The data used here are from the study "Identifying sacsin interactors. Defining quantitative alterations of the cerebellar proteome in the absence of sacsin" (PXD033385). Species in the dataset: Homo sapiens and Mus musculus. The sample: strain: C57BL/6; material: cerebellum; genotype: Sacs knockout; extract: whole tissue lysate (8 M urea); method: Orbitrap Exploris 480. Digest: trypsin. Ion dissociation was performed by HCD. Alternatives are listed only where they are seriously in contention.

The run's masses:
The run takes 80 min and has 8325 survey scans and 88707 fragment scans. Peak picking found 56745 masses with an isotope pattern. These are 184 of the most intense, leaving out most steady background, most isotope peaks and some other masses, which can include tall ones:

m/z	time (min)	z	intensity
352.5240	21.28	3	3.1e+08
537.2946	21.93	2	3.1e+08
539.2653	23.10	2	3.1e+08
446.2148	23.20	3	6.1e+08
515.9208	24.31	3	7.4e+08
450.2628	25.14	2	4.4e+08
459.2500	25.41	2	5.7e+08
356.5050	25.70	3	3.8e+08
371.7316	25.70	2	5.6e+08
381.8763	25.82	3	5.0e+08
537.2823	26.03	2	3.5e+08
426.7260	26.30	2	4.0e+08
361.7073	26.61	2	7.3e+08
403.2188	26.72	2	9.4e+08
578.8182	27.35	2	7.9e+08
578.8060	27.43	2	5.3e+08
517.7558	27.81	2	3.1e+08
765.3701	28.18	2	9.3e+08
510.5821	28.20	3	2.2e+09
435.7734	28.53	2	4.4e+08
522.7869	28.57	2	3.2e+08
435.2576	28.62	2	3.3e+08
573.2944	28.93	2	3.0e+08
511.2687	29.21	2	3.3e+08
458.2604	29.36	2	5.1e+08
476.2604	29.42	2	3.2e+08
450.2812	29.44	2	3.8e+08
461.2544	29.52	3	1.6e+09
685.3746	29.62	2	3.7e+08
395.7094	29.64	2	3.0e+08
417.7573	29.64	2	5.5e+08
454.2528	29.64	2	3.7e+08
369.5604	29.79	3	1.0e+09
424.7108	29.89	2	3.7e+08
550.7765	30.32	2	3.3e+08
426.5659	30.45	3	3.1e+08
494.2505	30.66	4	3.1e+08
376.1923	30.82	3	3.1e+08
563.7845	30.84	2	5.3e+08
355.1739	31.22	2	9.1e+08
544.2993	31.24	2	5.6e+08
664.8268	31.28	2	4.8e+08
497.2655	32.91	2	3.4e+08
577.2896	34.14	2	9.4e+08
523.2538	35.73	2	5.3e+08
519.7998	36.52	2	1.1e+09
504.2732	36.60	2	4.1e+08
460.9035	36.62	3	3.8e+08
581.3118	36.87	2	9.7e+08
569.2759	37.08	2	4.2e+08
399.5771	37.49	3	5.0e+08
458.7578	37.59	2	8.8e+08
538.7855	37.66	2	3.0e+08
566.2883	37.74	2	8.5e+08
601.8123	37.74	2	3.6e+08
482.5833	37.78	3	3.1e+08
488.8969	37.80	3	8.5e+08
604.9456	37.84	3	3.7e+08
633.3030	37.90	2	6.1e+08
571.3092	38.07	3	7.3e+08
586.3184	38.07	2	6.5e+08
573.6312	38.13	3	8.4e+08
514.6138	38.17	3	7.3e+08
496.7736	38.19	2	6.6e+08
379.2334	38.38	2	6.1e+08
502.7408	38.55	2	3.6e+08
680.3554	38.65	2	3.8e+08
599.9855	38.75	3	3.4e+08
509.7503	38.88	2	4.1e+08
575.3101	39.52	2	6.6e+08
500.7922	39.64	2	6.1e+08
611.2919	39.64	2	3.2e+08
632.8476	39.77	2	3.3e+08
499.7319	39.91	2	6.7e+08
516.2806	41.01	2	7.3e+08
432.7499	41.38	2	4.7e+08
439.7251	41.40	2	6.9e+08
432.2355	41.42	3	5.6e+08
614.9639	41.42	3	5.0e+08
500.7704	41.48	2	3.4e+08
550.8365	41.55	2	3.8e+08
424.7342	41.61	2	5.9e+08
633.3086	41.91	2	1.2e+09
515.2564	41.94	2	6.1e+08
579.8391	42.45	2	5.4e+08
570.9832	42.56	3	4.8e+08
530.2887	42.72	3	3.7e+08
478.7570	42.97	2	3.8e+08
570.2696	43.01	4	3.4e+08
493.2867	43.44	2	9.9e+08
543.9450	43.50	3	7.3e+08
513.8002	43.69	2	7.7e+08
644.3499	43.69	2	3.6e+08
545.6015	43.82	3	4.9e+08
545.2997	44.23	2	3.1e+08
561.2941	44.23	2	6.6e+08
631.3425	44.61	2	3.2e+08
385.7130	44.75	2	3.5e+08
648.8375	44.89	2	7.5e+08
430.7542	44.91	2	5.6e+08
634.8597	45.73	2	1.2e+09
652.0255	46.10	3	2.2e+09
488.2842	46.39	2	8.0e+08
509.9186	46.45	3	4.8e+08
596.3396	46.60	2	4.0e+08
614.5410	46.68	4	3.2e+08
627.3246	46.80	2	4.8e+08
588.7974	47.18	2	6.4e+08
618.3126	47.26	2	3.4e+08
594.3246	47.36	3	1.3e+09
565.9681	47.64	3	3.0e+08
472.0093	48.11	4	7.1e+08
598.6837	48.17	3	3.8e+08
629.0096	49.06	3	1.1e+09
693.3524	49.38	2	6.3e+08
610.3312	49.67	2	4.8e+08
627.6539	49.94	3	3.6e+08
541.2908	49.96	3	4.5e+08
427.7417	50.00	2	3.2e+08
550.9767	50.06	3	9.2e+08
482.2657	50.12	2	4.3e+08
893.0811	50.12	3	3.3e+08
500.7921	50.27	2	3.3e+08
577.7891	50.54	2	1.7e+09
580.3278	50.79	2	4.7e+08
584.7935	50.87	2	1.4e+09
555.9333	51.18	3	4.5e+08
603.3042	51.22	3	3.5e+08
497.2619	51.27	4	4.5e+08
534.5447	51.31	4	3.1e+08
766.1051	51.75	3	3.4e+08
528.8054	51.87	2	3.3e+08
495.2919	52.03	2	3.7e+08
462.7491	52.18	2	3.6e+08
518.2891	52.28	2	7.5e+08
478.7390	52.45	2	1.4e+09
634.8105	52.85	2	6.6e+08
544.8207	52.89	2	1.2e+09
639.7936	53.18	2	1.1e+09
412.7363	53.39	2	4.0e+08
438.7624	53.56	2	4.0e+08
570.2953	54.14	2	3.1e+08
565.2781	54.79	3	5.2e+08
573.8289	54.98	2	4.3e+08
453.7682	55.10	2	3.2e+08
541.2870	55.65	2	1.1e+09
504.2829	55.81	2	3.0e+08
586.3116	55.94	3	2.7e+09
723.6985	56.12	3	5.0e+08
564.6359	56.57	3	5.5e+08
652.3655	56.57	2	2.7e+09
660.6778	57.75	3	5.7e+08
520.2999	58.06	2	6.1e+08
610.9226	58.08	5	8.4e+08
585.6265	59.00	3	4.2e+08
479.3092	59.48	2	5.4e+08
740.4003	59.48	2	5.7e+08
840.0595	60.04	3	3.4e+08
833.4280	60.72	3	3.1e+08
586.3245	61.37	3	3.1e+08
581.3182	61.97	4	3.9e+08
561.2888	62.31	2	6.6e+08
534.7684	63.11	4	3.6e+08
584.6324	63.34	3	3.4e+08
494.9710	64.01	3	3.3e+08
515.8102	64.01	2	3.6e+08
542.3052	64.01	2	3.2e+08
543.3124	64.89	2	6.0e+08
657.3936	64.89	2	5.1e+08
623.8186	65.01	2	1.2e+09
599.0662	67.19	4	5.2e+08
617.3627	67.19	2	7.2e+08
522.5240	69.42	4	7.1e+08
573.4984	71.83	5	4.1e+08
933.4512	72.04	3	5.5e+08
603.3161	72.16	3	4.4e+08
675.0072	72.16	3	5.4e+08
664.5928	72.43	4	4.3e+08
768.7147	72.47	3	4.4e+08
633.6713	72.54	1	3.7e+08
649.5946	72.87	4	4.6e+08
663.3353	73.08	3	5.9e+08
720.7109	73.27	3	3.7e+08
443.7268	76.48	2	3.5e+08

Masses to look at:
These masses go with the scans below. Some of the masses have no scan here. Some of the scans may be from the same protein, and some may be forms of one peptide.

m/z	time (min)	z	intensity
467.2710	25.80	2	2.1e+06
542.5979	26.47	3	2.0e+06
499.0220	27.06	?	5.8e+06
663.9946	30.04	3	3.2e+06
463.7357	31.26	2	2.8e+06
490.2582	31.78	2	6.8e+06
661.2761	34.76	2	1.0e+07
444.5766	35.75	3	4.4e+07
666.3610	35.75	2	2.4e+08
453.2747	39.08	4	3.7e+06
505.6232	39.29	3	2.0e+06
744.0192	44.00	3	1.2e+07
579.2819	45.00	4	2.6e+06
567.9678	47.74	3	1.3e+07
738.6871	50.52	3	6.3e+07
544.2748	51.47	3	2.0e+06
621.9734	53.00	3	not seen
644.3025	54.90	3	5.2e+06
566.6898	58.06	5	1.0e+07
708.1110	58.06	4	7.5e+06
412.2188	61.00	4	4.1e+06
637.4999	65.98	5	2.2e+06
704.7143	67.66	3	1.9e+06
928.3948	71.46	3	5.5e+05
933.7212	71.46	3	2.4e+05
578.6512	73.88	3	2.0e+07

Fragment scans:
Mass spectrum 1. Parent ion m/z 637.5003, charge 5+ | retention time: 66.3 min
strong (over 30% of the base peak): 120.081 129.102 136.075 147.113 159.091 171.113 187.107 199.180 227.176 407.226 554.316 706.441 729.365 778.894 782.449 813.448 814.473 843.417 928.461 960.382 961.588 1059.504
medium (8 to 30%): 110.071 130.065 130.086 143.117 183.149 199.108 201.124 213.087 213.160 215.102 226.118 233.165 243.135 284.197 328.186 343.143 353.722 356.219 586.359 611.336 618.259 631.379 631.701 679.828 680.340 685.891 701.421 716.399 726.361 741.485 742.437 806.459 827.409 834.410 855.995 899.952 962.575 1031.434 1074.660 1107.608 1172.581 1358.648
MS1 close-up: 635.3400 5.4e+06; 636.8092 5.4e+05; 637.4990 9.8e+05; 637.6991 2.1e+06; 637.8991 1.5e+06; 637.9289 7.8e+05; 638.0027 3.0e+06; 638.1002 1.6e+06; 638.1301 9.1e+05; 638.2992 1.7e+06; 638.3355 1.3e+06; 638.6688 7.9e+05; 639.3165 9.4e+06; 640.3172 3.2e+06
Assignments: y1 +K at 147.113 | y7 at 782.449 | y10 +PDL at 1107.608 | y10++ at 554.316 | y11++ +N at 611.336 | b7 at 618.259 | b10 +PMN at 960.382 | y1-H2O at 129.102 | y1-NH3 at 130.086 | internal-PMN at 343.143 | imm. H at 110.071 | imm. F at 120.081 | imm. W at 159.091
Candidates:
1) STSGPGMPMNWPQFEEWNPDLPHTTAKK: tentative, 60%
Protein: Protein kinase C and casein kinase substrate in neurons protein 1 (Pacsin1, Q61644), if the peptide is right
Probable co-eluting peptide: IIEVVDAIMTTAQSHQR/3 at m/z 638.00, with b2 at 227.176 | b3 at 356.219 | y6 at 726.361 | y7 at 827.409 | y8 at 928.461 | y9 at 1059.504 | y10 at 1172.581 | y12 at 1358.648

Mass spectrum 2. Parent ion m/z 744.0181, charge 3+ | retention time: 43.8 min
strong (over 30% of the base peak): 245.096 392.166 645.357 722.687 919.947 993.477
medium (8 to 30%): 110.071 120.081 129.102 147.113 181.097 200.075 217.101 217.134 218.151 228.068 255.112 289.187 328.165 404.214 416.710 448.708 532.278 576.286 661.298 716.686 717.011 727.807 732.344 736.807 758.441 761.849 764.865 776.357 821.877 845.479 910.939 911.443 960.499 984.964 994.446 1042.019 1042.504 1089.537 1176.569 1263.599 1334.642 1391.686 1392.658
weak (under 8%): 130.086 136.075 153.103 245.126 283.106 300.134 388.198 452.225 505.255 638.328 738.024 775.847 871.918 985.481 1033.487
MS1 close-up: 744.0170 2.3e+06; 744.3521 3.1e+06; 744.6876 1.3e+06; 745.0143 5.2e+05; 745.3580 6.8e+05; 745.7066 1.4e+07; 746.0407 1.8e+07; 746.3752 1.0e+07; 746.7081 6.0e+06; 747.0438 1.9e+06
Assignments: y1 +K at 147.113 | y2 +A at 218.151 | y3 +A at 289.187 | y4 +D at 404.214 | y5 +Q at 532.278 | y6 +L at 645.357 | y7 +L at 758.441 | y8 +S at 845.479 | y9 +D at 960.499 | y10 +E at 1089.537 | y11 +S at 1176.569 | y12 +S at 1263.599 | y13 +A at 1334.642 | y14 +G at 1391.686 | y15++ +H at 764.865 | y16++ +N at 821.877 | y18++ +PV at 919.947 | y19++ +F at 993.477 | y20++ +P at 1042.019 | b2 +M[Oxidation]P at 245.096 | b3 +F at 392.166 | b8++ at 448.708 | b14++ at 736.807 | y1-H2O at 129.102 | y1-NH3 at 130.086 | y18-H2O++ at 910.939 | y18-NH3++ at 911.443 | y19-NH3++ at 984.964 | b2-CH4SO at 181.097 | b3-CH4SO at 328.165 | b6-CH4SO at 638.328 | b14-H2O++ at 727.807 | a2 at 217.101 | precursor-CH4SO+++ at 722.687 | precursor-H2O+++ at 738.024 | internal-PVNHG at 505.255 | internal-PVNHGA at 576.286 | imm. H at 110.071 | imm. F at 120.081
Candidates:
1) M[Oxidation]PFPVNHGASSEDSLLQDAAK: firm, 99%
Protein: Ubiquitin carboxyl-terminal hydrolase isozyme L1 (Uchl1, Q9R0P9)

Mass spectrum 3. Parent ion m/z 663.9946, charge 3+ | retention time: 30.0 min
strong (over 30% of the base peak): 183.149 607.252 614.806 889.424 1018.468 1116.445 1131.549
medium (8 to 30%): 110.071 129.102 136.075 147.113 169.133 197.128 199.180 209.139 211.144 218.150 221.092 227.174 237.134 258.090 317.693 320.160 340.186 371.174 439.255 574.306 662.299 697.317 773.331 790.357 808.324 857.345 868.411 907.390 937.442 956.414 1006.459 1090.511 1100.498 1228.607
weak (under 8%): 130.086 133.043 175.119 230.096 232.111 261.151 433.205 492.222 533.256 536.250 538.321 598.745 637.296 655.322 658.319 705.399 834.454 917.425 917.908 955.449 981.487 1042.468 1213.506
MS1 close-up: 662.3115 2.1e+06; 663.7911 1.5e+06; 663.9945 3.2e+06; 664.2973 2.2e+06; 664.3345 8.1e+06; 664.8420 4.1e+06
Assignments: y1 +R at 175.119 | y4 +HVY at 574.306 | y6 +YM at 868.411 | y7 +S at 955.449 | y8 +S at 1042.468 | y15++ at 917.425 | b4++ at 261.151 | b5++ +L at 317.693 | b7 +AE at 834.454 | y7-H2O at 937.442 | precursor-NH3+++ at 658.319 | imm. H at 110.071 | imm. Y at 136.075
Candidates:
1) RHLNLAENSSYMHVYR: good, 90%
Protein: Protein kinase C and casein kinase substrate in neurons protein 1 (Pacsin1, Q61644)
Probable co-eluting peptide: VPLEVQEADEAK/2 at m/z 664.34, with y1 at 147.113 | b2 at 197.128 | y2 at 218.150 | b4 at 439.255 | y5 at 533.256 | b5 at 538.321 | y6 at 662.299 | y7 at 790.357 | y8 at 889.424 | b9 at 981.487 | y9 at 1018.468 | y10 at 1131.549 | y11 at 1228.607

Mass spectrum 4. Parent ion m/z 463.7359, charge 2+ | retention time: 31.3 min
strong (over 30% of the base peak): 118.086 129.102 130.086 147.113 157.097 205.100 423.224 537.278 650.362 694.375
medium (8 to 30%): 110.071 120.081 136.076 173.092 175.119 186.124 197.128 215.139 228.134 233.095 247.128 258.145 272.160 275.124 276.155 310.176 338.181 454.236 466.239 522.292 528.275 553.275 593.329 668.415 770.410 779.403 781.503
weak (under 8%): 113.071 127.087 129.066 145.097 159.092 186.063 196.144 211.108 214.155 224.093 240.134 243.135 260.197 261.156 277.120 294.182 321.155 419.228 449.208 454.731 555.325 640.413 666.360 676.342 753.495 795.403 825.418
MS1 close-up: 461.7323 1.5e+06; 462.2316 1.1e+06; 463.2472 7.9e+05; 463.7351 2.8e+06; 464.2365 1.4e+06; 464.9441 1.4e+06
Assignments: y1 +K at 147.113 | y2 +E at 276.155 | y3 +F at 423.224 | y4 +V at 522.292 | y5 +A at 593.329 | y6 +T at 694.375 | y7 +M at 825.418 | b2 +TM at 233.095 | y1-H2O at 129.102 | y1-NH3 at 130.086 | y2-H2O at 258.145 | a2 at 205.100 | precursor-H2O++ at 454.731 | internal-TAV at 272.160 | internal-TAVF at 419.228 | imm. F at 120.081
Candidates:
1) TMTAVFEK: firm, 99%
Protein: Protein phosphatase 1 regulatory subunit 21 (Ppp1r21, Q3TDD9)

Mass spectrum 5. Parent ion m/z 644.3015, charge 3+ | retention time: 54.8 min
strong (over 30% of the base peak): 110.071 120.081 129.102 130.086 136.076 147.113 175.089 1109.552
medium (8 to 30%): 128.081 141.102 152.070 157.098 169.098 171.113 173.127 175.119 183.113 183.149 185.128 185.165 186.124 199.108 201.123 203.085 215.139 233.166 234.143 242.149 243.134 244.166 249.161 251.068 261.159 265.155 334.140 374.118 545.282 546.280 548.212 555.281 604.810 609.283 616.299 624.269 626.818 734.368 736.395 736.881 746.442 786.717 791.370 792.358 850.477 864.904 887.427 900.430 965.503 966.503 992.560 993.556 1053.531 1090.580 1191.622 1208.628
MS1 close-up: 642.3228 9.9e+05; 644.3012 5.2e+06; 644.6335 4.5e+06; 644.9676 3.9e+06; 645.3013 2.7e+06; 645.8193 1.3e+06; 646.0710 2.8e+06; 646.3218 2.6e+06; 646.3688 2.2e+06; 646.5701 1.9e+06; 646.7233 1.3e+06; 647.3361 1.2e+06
Assignments: y1 +K at 147.113 | y7 at 850.477 | y8 +D at 965.503 | y10 +GS at 1109.552 | y10++ at 555.281 | y11 +V at 1208.628 | y11++ at 604.810 | y14++ +DEE at 791.370 | y15++ +F at 864.904 | y16++ +A at 900.430 | b2 +MA at 203.085 | y1-H2O at 129.102 | y1-NH3 at 130.086 | y10-H2O++ at 546.280 | a2 at 175.089 | internal-AFD at 334.140 | internal-DEE at 374.118 | imm. F at 120.081
Candidates:
1) MAFDEEVGSDSAELFRK: firm, 99%
Protein: Myotubularin-related protein 5 (Sbf1, Q6ZPE2)

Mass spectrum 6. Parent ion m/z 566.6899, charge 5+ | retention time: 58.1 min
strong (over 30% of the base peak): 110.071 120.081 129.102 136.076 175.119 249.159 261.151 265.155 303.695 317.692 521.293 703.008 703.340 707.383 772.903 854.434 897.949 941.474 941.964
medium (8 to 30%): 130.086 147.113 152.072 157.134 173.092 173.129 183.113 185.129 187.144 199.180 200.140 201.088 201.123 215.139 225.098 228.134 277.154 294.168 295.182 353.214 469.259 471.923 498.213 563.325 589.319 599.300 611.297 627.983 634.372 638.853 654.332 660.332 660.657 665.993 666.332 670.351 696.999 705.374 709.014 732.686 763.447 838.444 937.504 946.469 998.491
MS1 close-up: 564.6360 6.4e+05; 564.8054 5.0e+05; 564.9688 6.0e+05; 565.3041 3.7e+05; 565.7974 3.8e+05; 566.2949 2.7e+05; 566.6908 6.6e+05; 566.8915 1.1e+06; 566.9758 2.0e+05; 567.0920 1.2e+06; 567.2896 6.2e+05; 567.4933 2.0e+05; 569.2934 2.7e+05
Compared with scan 3, this peptide measures about 839.45 Da heavier. Shared peaks include scan 3's b4++, b5++ and y1.
Assignments: y1 +R at 175.119 | y9++ at 589.319 | y10++ +V at 638.853 | y11++ +H at 707.383 | y11+++ at 471.923 | y12++ +M at 772.903 | y13++ +Y at 854.434 | y14++ +S at 897.949 | y15++ +S at 941.474 | y15+++ at 627.983 | y16++ +N at 998.491 | y16+++ at 665.993 | y17+++ +E at 709.014 | y18+++ +A at 732.686 | b2 +RH at 294.168 | b4 +LN at 521.293 | b4++ at 261.151 | b5 +L at 634.372 | b5++ at 317.692 | b6++ +A at 353.214 | internal-LA-CO at 157.134 | internal-AE-CO at 173.092 | internal-LA at 185.129 | internal-LN-CO at 200.140 | internal-AE at 201.088 | internal-LN at 228.134 | imm. H at 110.071 | imm. Y at 136.076 | y16+++ iso1 at 666.332
Candidates:
1) RHLNLAENSSYMHVYRELEQAIR: firm, 99%
Protein: Protein kinase C and casein kinase substrate in neurons protein 1 (Pacsin1, Q61644)

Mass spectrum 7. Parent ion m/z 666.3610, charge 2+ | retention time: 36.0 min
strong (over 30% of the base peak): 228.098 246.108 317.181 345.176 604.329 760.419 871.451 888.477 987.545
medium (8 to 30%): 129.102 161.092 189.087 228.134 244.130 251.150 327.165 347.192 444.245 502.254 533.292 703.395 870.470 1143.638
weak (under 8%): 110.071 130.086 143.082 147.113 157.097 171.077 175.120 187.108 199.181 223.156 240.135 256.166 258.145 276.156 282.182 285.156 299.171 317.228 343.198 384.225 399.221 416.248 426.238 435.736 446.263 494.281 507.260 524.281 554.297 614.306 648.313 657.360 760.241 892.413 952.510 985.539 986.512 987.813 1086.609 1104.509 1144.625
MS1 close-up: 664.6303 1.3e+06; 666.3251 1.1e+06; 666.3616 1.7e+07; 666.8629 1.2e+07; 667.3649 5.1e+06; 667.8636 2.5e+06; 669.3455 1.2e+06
Assignments: y1 +K at 147.113 | y2 +E at 276.156 | y3 +A at 347.192 | y4 +V at 446.263 | y5 +S at 533.292 | y6 +A at 604.329 | y7 +V at 703.395 | y8 +G at 760.419 | y9 +Q at 888.477 | y10 +V at 987.545 | y10++ at 494.281 | y11 +V at 1086.609 | y12 +G at 1143.638 | b2 +TS at 189.087 | b3 +G at 246.108 | b4 +V at 345.176 | b5 +V at 444.245 | b11 at 985.539 | y1-H2O at 129.102 | y1-NH3 at 130.086 | y2-H2O at 258.145 | y7-H2O++ at 343.198 | y9-H2O at 870.470 | y9-NH3 at 871.451 | y9-H2O++ at 435.736 | b2-H2O at 171.077 | b3-H2O at 228.098 | b4-H2O at 327.165 | b5-H2O at 426.238 | b6-H2O at 554.297 | a2 at 161.092 | a4 at 317.181 | a5 at 416.248 | precursor-H2O++ at 657.360 | internal-GV at 157.097 | internal-SV at 187.108 | internal-VQ at 228.134 | internal-SGV at 244.130 | internal-GVV at 256.166 | internal-VQG at 285.156 | internal-GVVQ at 384.225
Candidates:
1) TSGVVQGVASVAEK: firm, 99%
Protein: Beta-synuclein (Sncb, Q91ZZ3)

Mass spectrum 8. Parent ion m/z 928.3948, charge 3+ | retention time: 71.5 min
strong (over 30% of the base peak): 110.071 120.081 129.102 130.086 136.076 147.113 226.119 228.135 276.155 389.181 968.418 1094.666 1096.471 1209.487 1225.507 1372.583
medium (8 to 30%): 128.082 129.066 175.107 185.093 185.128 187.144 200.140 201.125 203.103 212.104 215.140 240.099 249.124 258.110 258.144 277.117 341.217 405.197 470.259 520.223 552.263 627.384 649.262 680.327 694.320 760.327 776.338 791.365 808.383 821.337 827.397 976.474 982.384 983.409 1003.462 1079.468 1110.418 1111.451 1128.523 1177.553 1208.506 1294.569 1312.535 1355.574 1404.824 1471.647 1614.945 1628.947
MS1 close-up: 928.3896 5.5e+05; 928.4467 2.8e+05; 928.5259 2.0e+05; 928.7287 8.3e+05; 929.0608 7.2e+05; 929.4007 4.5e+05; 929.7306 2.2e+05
Assignments: y1 +K at 147.113 | y2 +E at 276.155 | y3 +E at 405.197 | y4 +F at 552.263 | y5 +Q at 680.327 | y6 +Q at 808.383 | y7 +C[Carbamidomethyl] at 968.418 | y8 +Q at 1096.471 | y9 +E at 1225.507 | y10 +F at 1372.583 | y11 +V at 1471.647 | b2 +TT at 203.103 | b11 at 1312.535 | y1-H2O at 129.102 | y1-NH3 at 130.086 | y2-H2O at 258.144 | y6-NH3 at 791.365 | y9-NH3 at 1208.506 | y10-NH3 at 1355.574 | b2-H2O at 185.093 | a2 at 175.107 | internal-QV-CO at 200.140 | internal-PQ at 226.119 | internal-QV at 228.135 | internal-EQ-H2O at 240.099 | internal-FE-CO at 249.124 | internal-EQ at 258.110 | internal-FE at 277.117 | internal-PQY at 389.181 | imm. F at 120.081 | imm. Y at 136.076
Candidates:
1) TTPQYM[Oxidation]EGMEQVFEQC[Carbamidomethyl]QQFEEK: tentative, 60%
2) TTPQYMEGM[Oxidation]EQVFEQC[Carbamidomethyl]QQFEEK: tentative, 40%
The peaks do not settle the modification site.
Protein: Protein kinase C and casein kinase substrate in neurons protein 1 (Pacsin1, Q61644)

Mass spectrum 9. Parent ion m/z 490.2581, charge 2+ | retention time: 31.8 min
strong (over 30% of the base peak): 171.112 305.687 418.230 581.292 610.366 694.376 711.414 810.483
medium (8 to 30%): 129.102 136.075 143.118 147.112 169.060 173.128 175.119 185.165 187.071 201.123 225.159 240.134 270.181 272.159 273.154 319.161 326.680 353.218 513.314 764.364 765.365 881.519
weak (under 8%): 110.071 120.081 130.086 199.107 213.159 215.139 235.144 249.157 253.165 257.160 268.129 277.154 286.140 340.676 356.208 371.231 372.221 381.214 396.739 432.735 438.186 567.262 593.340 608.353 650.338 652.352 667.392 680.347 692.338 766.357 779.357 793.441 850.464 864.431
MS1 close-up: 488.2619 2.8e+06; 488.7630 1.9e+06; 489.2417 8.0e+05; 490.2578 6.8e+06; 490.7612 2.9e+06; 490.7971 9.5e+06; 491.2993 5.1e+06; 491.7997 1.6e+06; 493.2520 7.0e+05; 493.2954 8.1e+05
Assignments: y1 +K at 147.112 | y3 +GS[Formyl] at 319.161 | y4 +V at 418.230 | y5 +Y at 581.292 | y6 +L at 694.376 | y7 +V at 793.441 | y8 +G at 850.464 | b2 +EG at 187.071 | b3 +V at 286.140 | y1-H2O at 129.102 | y1-NH3 at 130.086 | b2-H2O at 169.060 | b3-H2O at 268.129 | b4-H2O at 381.214 | internal-GVL at 270.181 | imm. Y at 136.075
Candidates:
1) EGVLYVGS[Formyl]K: good, 90%
Protein: Beta-synuclein (Sncb, Q91ZZ3) (or a close relative)

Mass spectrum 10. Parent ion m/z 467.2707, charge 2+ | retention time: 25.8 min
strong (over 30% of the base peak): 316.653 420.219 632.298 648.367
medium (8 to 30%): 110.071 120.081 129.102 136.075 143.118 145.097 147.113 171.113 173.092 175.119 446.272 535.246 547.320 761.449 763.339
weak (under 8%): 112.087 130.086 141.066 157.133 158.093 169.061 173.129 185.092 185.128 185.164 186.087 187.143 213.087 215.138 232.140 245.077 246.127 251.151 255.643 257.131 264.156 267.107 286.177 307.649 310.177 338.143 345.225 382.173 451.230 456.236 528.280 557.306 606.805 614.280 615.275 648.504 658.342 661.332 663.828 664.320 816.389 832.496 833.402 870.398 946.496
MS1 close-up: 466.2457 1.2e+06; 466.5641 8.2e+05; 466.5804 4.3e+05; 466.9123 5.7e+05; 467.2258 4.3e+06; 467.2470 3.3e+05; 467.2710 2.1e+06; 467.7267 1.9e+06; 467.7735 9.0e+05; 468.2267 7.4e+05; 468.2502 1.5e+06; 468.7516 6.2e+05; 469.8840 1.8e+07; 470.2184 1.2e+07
Assignments: y1 +R at 175.119 | y4 +ASI at 446.272 | y5 +T at 547.320 | y6 +T at 648.367 | y7 +I at 761.449 | y8 +A at 832.496 | b2 +TA at 173.092 | b3 +I at 286.177 | y1-NH3 at 158.093 | a2 at 145.097 | imm. R-NH3 at 112.087
Candidates:
1) TAITTASIR: firm, 99%
Protein: Hyccin 2 (Hycc2, Q8C729)

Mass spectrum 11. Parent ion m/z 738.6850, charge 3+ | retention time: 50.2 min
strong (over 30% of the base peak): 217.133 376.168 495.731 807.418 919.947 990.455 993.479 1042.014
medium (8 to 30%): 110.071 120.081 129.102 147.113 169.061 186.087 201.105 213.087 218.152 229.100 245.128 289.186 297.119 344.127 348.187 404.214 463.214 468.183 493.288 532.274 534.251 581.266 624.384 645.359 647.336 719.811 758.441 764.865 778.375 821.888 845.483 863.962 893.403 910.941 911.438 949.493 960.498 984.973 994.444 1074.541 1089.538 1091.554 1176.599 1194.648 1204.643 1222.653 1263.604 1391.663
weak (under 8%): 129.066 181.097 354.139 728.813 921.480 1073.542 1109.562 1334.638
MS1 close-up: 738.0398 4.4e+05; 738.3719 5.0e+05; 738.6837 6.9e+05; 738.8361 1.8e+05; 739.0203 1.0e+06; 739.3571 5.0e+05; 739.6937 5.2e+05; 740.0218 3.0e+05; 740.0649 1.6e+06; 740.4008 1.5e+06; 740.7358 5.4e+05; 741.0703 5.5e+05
Compared with scan 2, this peptide measures about 16.00 Da lighter. The peaks in common include scan 2's y12, y13, y14, y15++, y16++, y18++, y19++ and y20++. Moved by the same mass, divided by the ion's charge: scan 2's b2 to 229.100, b3 to 376.168, b14++ to 728.813.
Assignments: y1 +K at 147.113 | y2 +A at 218.152 | y3 +A at 289.186 | y4 +D at 404.214 | y5 +Q at 532.274 | y6 +L at 645.359 | y7 +L at 758.441 | y9 +DS at 960.498 | y10 +E at 1089.538 | y12 +SS at 1263.604 | y13 +A at 1334.638 | y14 +G at 1391.663 | y15++ +H at 764.865 | y16++ +N at 821.888 | y18++ +PV at 919.947 | y19++ +F at 993.479 | y20++ +P at 1042.014 | b2 +MP at 229.100 | b3 +F at 376.168 | b14++ at 728.813 | y1-H2O at 129.102 | y18-H2O++ at 910.941 | y18-NH3++ at 911.438 | y19-NH3++ at 984.973 | b14-H2O++ at 719.811 | a2 at 201.105 | internal-GA at 129.066 | internal-PF-CO at 217.133 | internal-PF at 245.128 | imm. H at 110.071 | imm. F at 120.081
Candidates:
1) MPFPVNHGASSEDSLLQDAAK: firm, 99%
Protein: Ubiquitin carboxyl-terminal hydrolase isozyme L1 (Uchl1, Q9R0P9)

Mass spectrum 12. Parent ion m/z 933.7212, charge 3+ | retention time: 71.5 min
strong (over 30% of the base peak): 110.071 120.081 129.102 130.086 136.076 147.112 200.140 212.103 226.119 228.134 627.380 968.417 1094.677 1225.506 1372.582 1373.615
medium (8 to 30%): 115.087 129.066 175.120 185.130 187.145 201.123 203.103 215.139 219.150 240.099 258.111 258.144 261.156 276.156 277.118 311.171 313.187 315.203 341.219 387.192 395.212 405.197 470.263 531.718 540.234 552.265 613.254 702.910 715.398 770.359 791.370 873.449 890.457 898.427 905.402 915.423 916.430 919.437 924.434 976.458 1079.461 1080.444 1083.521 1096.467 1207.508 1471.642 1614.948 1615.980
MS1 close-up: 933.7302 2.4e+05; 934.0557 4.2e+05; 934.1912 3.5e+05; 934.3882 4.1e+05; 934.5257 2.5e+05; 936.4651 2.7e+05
Assignments: y1 +K at 147.112 | y2 +E at 276.156 | y3 +E at 405.197 | y4 +F at 552.265 | y7 +C[Carbamidomethyl]QQ at 968.417 | y8 +Q at 1096.467 | y9 +E at 1225.506 | y9++ at 613.254 | y10 +F at 1372.582 | y11 +V at 1471.642 | b2 +TT at 203.103 | y1-H2O at 129.102 | y1-NH3 at 130.086 | y2-H2O at 258.144 | y3-H2O at 387.192 | y8-NH3 at 1079.461 | y8-NH3++ at 540.234 | y9-H2O at 1207.508 | imm. F at 120.081 | imm. Y at 136.076
Candidates:
1) TTPQYM[Oxidation]EGM[Oxidation]EQVFEQC[Carbamidomethyl]QQFEEK: good, 90%
Protein: Protein kinase C and casein kinase substrate in neurons protein 1 (Pacsin1, Q61644)

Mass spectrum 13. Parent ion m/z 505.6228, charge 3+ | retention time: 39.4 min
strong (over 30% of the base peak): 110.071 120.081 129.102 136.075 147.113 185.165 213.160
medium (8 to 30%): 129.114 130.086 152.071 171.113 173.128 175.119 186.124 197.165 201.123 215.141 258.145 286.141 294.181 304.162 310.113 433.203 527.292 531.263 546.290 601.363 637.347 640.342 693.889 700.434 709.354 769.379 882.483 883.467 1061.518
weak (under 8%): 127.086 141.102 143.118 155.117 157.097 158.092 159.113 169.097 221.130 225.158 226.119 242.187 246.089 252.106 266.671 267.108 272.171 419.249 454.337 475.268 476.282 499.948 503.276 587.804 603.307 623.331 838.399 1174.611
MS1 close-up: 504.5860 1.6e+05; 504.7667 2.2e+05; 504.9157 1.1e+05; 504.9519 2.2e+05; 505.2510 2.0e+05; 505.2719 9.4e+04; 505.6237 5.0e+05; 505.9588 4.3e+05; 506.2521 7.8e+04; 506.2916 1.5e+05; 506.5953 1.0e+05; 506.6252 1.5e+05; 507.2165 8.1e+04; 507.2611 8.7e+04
Assignments: none
Candidates: unidentified

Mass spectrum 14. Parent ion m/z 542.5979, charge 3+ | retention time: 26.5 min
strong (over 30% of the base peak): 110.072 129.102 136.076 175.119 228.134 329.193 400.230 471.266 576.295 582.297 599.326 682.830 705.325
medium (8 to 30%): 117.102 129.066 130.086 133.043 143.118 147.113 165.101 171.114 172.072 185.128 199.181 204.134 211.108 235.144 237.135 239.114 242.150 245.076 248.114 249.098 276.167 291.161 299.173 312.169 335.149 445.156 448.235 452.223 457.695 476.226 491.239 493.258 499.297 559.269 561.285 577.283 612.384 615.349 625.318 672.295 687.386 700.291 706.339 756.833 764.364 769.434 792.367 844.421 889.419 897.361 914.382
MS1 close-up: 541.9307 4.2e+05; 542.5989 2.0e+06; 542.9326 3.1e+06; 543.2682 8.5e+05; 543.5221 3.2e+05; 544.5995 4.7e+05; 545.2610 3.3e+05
Assignments: y1 +R at 175.119 | y3 +PG at 329.193 | y3++ at 165.101 | y4 +A at 400.230 | y5 +A at 471.266 | y6 +Q at 599.326 | y8 +GL at 769.434 | b2 +VQ at 228.134 | b3 +A at 299.173 | b9 at 914.382 | y3-NH3 at 312.169 | y6-NH3 at 582.297 | b2-NH3 at 211.108 | b9-NH3 at 897.361 | internal-AEDE at 445.156
Candidates:
1) VQAEDEANGLQAAPGR: firm, 99%
Protein: CAP-Gly domain-containing linker protein 1 (Clip1, Q922J3)

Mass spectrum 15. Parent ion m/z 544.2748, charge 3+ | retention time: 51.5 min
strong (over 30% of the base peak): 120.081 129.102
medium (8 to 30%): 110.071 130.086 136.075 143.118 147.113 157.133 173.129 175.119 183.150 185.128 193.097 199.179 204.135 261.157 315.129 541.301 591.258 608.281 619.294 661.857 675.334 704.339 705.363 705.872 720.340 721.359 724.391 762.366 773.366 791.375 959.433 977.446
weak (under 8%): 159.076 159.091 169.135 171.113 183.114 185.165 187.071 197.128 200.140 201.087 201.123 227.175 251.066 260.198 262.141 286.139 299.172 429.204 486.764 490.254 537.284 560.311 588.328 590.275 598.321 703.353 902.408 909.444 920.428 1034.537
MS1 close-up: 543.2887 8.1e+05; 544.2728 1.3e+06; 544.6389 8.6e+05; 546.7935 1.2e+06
Assignments: y1 +K at 147.113 | y2 +D at 262.141 | y4 +DL at 490.254 | y5 +E at 619.294 | y6 +T at 720.340 | y7 +A at 791.375 | y8 +E at 920.428 | y9 +G at 977.446 | b2 +IL at 227.175 | b5 +AEN at 541.301 | y1-H2O at 129.102 | y1-NH3 at 130.086 | y7-H2O at 773.366 | y8-H2O at 902.408 | y9-H2O at 959.433 | a2 at 199.179 | internal-AEN at 315.129
Candidates:
1) ILAENLGEATEDLDK: firm, 99%
Protein: Intermembrane lipid transfer protein VPS13C (Vps13c, Q8BX70)

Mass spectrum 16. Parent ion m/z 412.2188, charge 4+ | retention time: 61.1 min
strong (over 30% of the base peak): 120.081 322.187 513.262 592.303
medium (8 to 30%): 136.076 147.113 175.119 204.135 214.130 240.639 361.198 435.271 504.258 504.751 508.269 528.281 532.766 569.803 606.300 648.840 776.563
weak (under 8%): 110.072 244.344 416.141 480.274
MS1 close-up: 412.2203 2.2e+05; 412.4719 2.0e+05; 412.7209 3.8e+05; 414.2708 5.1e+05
Assignments: y1 +R at 175.119 | y2 +F at 322.187 | y3 +L at 435.271 | y8++ at 513.262 | y9++ +L at 569.803 | b2 +GR at 214.130 | b3 +F at 361.198 | b4 +F at 508.269 | b8++ at 504.258 | b9++ +G at 532.766 | b10++ +F at 606.300 | y8-NH3++ at 504.751 | a4 at 480.274 | imm. F at 120.081
Candidates:
1) GRFFLDRDGFLFR: good, 90%
2) GRFFIDRDGFLFR: speculative, 5%
The sequence fits with Ile and with Leu.
Protein: a variant or close relative of BTB/POZ domain-containing protein KCTD12 (Kctd12, Q6WVG3)

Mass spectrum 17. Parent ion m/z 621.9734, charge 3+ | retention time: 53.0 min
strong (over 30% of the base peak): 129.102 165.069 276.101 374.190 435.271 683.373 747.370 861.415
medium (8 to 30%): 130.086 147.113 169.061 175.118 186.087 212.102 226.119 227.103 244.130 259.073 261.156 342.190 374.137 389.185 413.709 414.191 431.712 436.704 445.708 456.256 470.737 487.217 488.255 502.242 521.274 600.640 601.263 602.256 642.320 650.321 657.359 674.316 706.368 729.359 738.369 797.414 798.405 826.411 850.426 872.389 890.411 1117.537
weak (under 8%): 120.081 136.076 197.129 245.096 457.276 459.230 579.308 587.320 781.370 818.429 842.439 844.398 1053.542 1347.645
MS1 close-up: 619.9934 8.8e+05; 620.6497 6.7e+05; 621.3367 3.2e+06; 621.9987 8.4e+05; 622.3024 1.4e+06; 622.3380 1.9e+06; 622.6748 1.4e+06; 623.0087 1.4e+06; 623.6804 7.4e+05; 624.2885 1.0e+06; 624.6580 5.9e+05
Assignments: y1 +K at 147.113 | y2 +N at 261.156 | y4 +M[Oxidation]L at 521.274 | y5 +E at 650.321 | y6 +P at 747.370 | y6++ at 374.190 | y7 +N at 861.415 | b7 at 890.411 | b7++ at 445.708 | b9 +IN at 1117.537 | y1-H2O at 129.102 | y1-NH3 at 130.086 | y2-NH3 at 244.130 | y4-CH4SO at 457.276 | y6-CH4SO at 683.373 | y6-H2O at 729.359 | y6-CH4SO++ at 342.190 | y7-CH4SO at 797.414 | b7-H2O++ at 436.704 | precursor-CH4SO+++ at 600.640 | internal-PEM[Oxidation] at 374.137 | internal-KPM[Dioxidation] at 389.185 | internal-PEM[Oxidation]LN at 601.263
Candidates:
1) MQLKPM[Dioxidation]EINPEM[Oxidation]LNK: tentative, 50%
2) M[Dioxidation]QLKPMEINPEM[Oxidation]LNK: speculative, 35%
The peaks do not settle the modification site.
Protein: Ubiquitin carboxyl-terminal hydrolase isozyme L1 (Uchl1, Q9R0P9)

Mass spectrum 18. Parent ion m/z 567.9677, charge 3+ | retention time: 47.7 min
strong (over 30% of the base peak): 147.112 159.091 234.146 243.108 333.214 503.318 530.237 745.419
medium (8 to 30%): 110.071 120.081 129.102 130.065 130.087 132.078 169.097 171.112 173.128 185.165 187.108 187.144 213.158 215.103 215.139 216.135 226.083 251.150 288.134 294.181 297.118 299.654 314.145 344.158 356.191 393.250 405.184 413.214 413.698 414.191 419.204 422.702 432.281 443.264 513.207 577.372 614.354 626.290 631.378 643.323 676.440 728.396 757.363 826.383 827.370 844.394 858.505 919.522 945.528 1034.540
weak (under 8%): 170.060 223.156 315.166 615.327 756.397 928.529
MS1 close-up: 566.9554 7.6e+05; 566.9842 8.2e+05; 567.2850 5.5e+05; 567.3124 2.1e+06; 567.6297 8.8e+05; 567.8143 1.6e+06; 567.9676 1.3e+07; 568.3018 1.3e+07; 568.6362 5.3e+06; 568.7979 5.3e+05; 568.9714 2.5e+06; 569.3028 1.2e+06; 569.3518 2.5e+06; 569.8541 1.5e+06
Assignments: y1 +K at 147.112 | y2 +S at 234.146 | y3 +V at 333.214 | y4 +V at 432.281 | y5 +A at 503.318 | y6 +Q at 631.378 | y7 +N at 745.419 | y8 +L at 858.505 | y9 +S at 945.528 | b2 +WT at 288.134 | b4 +NQ at 530.237 | b5 +L at 643.323 | b6 +N at 757.363 | b7 +S at 844.394 | y1-H2O at 129.102 | y1-NH3 at 130.087 | y2-H2O at 216.135 | y6-NH3 at 614.354 | y7-NH3 at 728.396 | b4-NH3 at 513.207 | b5-NH3 at 626.290 | b7-H2O at 826.383 | b7-NH3 at 827.370 | a5 at 615.327 | internal-VS-H2O at 169.097 | internal-AV at 171.112 | internal-VS at 187.108 | internal-NQ at 243.108 | internal-NQA at 314.145 | internal-LNS at 315.166 | internal-TNQ at 344.158 | internal-NQL at 356.191 | internal-NQAV at 413.214 | imm. W at 159.091
Candidates:
1) WTNQLNSLNQAVVSK: firm, 99%
Protein: COP9 signalosome complex subunit 2 (Cops2, P61202)
Probable co-eluting peptide: VDDQVAIVFK/2 at m/z 567.31, with b2 at 215.103 | y2 at 294.181 | y3 at 393.250 | y5 at 577.372 | y6 at 676.440 | y8 at 919.522

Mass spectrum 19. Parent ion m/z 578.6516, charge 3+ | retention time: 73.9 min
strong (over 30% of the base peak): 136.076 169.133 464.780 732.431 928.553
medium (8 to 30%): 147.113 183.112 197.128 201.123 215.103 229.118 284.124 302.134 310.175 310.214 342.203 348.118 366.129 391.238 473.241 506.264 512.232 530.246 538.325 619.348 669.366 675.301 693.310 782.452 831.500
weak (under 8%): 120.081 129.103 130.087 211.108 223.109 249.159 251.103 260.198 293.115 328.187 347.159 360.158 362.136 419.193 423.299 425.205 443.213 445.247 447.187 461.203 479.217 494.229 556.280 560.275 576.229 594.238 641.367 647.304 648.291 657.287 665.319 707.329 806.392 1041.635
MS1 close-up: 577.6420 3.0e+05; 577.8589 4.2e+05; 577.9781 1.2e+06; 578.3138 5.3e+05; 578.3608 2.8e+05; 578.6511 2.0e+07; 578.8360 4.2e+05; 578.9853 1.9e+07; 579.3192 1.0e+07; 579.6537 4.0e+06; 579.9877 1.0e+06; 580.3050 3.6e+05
Assignments: y1 +K at 147.113 | y2 +I at 260.198 | y3 +M at 391.238 | y4 +D at 506.264 | y5 +L at 619.348 | y5++ at 310.175 | y6 +I at 732.431 | y7 +V at 831.500 | y8 +P at 928.553 | y8++ at 464.780 | y9 +L at 1041.635 | b2 +EV at 229.118 | b3 +V at 328.187 | b4 +D at 443.213 | b5 +S at 530.246 | b6 +Y at 693.310 | b7 +L at 806.392 | y1-H2O at 129.103 | y1-NH3 at 130.087 | b2-H2O at 211.108 | b4-H2O at 425.205 | b5-H2O at 512.232 | b6-H2O at 675.301 | a2 at 201.123 | internal-PV-CO at 169.133 | internal-PV at 197.128 | internal-VD at 215.103 | internal-SY-CO at 223.109 | internal-SY at 251.103 | internal-VDS-H2O at 284.124 | internal-VDS at 302.134 | internal-LPV at 310.214 | internal-ILD at 342.203 | internal-DSY-H2O at 348.118 | internal-LDM at 360.158 | internal-DSY at 366.129 | internal-LPVI at 423.299 | internal-ILDM at 473.241 | internal-PVILD at 538.325 | internal-PVILDM at 669.366 | imm. Y at 136.076
Candidates:
1) EVVDSYLPVILDMIK: firm, 99%
Protein: Prosaposin (Psap, Q61207)

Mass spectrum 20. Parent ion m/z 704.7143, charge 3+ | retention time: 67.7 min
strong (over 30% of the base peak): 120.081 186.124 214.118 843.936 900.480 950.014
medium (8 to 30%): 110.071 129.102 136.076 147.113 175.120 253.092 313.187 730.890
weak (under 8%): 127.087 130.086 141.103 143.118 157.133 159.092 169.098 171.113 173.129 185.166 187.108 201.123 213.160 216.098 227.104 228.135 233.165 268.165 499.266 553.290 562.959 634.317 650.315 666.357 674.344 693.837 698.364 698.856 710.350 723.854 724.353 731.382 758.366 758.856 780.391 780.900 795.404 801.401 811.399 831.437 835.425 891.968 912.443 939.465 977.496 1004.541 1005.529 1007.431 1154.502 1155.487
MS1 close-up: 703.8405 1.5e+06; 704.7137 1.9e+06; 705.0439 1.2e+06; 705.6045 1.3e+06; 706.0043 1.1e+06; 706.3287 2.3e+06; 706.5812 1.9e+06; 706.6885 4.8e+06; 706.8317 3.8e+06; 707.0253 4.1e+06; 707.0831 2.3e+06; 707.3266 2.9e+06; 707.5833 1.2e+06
Assignments: y1 +R at 175.120 | y6 at 634.317 | y10++ at 553.290 | y12++ +IE at 674.344 | y13++ +L at 730.890 | y14++ +E at 795.404 | y15++ +P at 843.936 | y16++ +L at 900.480 | y17++ +V at 950.014 | b2 +NV at 214.118 | b3 +V at 313.187 | y15-NH3++ at 835.425 | y16-NH3++ at 891.968 | a2 at 186.124 | internal-SV-H2O at 169.098 | internal-LS-CO at 173.129 | internal-VL-CO at 185.166 | internal-SV at 187.108 | internal-LS at 201.123 | internal-VL at 213.160 | internal-PE at 227.104
Candidates:
1) NVVLPELIELSRDESGSVR: firm, 99%
Protein: Serine/threonine-protein phosphatase 4 regulatory subunit 4 (Ppp4r4, Q8C0Y0)

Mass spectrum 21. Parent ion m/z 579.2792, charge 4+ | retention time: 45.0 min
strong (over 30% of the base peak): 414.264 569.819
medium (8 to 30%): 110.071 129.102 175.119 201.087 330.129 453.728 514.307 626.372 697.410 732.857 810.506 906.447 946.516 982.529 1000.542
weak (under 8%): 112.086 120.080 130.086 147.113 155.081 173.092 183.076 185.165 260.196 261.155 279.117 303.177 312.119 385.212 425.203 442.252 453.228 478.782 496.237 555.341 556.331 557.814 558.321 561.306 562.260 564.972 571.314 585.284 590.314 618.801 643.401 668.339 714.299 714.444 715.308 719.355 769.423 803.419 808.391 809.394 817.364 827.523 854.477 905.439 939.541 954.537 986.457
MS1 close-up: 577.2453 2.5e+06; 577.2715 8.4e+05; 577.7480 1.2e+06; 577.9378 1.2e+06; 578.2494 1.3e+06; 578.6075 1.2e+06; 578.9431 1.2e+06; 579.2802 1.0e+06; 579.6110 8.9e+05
Assignments: y1 +K at 147.113 | y2 +N at 261.155 | y5 +DTL at 590.314 | y6 +E at 719.355 | b9 at 986.457 | b10++ +H at 562.260 | b11++ +L at 618.801 | b12++ +V at 668.339 | b13++ +E at 732.857 | y1-H2O at 129.102 | y1-NH3 at 130.086 | imm. H at 110.071 | imm. R-NH3 at 112.086
Candidates:
1) ARLDSAEDQHLVEMEDTLNK: good, 90%
Protein: CAP-Gly domain-containing linker protein 1 (Clip1, Q922J3)

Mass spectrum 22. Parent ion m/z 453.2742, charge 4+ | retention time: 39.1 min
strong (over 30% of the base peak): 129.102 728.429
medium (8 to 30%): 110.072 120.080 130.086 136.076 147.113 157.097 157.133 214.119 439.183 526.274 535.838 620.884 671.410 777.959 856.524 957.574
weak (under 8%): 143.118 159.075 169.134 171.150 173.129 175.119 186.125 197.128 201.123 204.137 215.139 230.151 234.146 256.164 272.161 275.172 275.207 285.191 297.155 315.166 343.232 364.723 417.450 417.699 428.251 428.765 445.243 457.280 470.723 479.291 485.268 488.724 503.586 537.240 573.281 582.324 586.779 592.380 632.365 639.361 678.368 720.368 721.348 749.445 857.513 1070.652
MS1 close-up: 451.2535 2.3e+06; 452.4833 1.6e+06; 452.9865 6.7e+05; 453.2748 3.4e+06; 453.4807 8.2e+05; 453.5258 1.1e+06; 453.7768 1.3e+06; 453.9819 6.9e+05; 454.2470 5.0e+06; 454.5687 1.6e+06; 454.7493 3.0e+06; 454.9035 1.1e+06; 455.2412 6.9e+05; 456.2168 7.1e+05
Assignments: y1 +K at 147.113 | y2 +K at 275.207 | y7 at 728.429 | y7++ at 364.723 | y8 +K at 856.524 | y8++ at 428.765 | y9 +T at 957.574 | y9++ at 479.291 | y10 +I at 1070.652 | y10++ at 535.838 | y11++ +I at 592.380 | y12++ +G at 620.884 | y13++ +T at 671.410 | y15++ +GV at 749.445 | y16++ +G at 777.959 | b2 +GV at 157.097 | b3 +V at 256.164 | y1-NH3 at 130.086 | a2 at 129.102 | internal-TG at 159.075 | internal-PV-CO at 169.134 | internal-VT-CO at 173.129 | internal-PV at 197.128 | internal-VT at 201.123 | internal-VGG at 214.119 | internal-IT at 215.139 | internal-TK at 230.151 | internal-TGI at 272.161 | internal-GGVT at 315.166 | internal-ITK at 343.232 | internal-PVEGAK at 582.324
Candidates:
1) GVVGGVTGIITKPVEGAKK: firm, 99%
Protein: Intermembrane lipid transfer protein VPS13C (Vps13c, Q8BX70)

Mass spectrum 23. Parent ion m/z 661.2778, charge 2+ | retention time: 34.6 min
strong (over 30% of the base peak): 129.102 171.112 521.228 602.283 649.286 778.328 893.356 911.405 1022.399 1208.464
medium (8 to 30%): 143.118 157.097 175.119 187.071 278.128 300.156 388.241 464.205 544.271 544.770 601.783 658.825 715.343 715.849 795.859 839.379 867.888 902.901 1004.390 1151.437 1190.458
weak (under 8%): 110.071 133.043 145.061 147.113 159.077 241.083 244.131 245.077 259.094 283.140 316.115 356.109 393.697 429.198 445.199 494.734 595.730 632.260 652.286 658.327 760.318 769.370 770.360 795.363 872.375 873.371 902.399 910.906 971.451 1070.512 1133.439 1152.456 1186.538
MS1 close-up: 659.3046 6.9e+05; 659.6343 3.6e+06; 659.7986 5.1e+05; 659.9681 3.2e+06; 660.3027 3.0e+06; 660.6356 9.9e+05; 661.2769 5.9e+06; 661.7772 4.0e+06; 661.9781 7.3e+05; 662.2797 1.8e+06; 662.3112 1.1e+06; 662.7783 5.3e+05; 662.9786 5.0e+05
Assignments: y1 +R at 175.119 | y2 +C at 278.128 | y3 +W at 464.205 | y4 +G at 521.228 | y5 +Q at 649.286 | y6 +E at 778.328 | y7 +D at 893.356 | y8 +E at 1022.399 | y9 +E at 1151.437 | y10 +G at 1208.464 | b2 +LG at 171.112 | b3 +E at 300.156 | b4 +E at 429.198 | y5-NH3 at 632.260 | y6-H2O at 760.318 | y8-H2O at 1004.390 | y9-H2O at 1133.439 | y10-H2O at 1190.458 | y10-H2O++ at 595.730 | a2 at 143.118 | internal-GE-CO at 159.077 | internal-GE at 187.071 | internal-EE-H2O at 241.083 | internal-ED at 245.077 | internal-EE at 259.094 | internal-GEE at 316.115
Candidates:
1) LGEEDEQGWCR: firm, 99%
Protein: Protein kinase C and casein kinase substrate in neurons protein 1 (Pacsin1, Q61644)

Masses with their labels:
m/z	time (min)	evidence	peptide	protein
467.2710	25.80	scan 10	TAITTASIR	Hycc2
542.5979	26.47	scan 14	VQAEDEANGLQAAPGR	Clip1
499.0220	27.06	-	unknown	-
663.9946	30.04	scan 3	RHLNLAENSSYMHVYR	Pacsin1
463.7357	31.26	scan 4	TMTAVFEK	Ppp1r21
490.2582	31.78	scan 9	EGVLYVGS[Formyl]K	Sncb (or a close relative)
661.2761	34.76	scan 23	LGEEDEQGWCR	Pacsin1
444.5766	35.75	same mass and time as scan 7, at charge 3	TSGVVQGVASVAEK	Sncb
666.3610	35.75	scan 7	TSGVVQGVASVAEK	Sncb
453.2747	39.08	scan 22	GVVGGVTGIITKPVEGAKK	Vps13c
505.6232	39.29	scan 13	unknown	-
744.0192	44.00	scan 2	M[Oxidation]PFPVNHGASSEDSLLQDAAK	Uchl1
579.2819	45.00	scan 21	ARLDSAEDQHLVEMEDTLNK	Clip1
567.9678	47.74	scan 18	WTNQLNSLNQAVVSK	Cops2
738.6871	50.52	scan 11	MPFPVNHGASSEDSLLQDAAK	Uchl1
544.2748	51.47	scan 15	ILAENLGEATEDLDK	Vps13c
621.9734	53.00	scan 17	MQLKPM[Dioxidation]EINPEM[Oxidation]LNK (site uncertain)	Uchl1
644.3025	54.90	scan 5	MAFDEEVGSDSAELFRK	Sbf1
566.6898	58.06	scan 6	RHLNLAENSSYMHVYRELEQAIR	Pacsin1
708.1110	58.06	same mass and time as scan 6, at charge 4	RHLNLAENSSYMHVYRELEQAIR	Pacsin1
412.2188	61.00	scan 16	GRFFLDRDGFLFR	a variant or close relative of Kctd12
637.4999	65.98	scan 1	STSGPGMPMNWPQFEEWNPDLPHTTAKK (uncertain)	Pacsin1, if the peptide is right
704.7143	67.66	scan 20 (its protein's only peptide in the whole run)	NVVLPELIELSRDESGSVR	Ppp4r4 (rests on one peptide)
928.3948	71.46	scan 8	TTPQYM[Oxidation]EGMEQVFEQC[Carbamidomethyl]QQFEEK (site uncertain)	Pacsin1
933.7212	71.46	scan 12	TTPQYM[Oxidation]EGM[Oxidation]EQVFEQC[Carbamidomethyl]QQFEEK	Pacsin1
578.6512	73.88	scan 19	EVVDSYLPVILDMIK	Psap

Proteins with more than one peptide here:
- Scans 2, 11 and 17: 2 peptides of Ubiquitin carboxyl-terminal hydrolase isozyme L1 (Uchl1, Q9R0P9). These scans cover residues 1-15 and 179-199 of its 223 residues.
- Scans 3, 6, 8, 12 and 23: 4 peptides of Protein kinase C and casein kinase substrate in neurons protein 1 (Pacsin1, Q61644). These scans cover residues 216-237, 251-273 and 412-422 of its 441 residues. Scan 1 may belong here too.
- Scans 7 and 9: 2 peptides of Beta-synuclein (Sncb, Q91ZZ3). These scans cover residues 35-57 of its 133 residues. 1 of the peptides could also come from a close relative.
- Scans 14 and 21: 2 peptides of CAP-Gly domain-containing linker protein 1 (Clip1, Q922J3). These scans cover residues 128-143 and 668-687 of its 1391 residues.
- Scans 15 and 22: 2 peptides of Intermembrane lipid transfer protein VPS13C (Vps13c, Q8BX70). These scans cover residues 1364-1378 and 3522-3540 of its 3748 residues.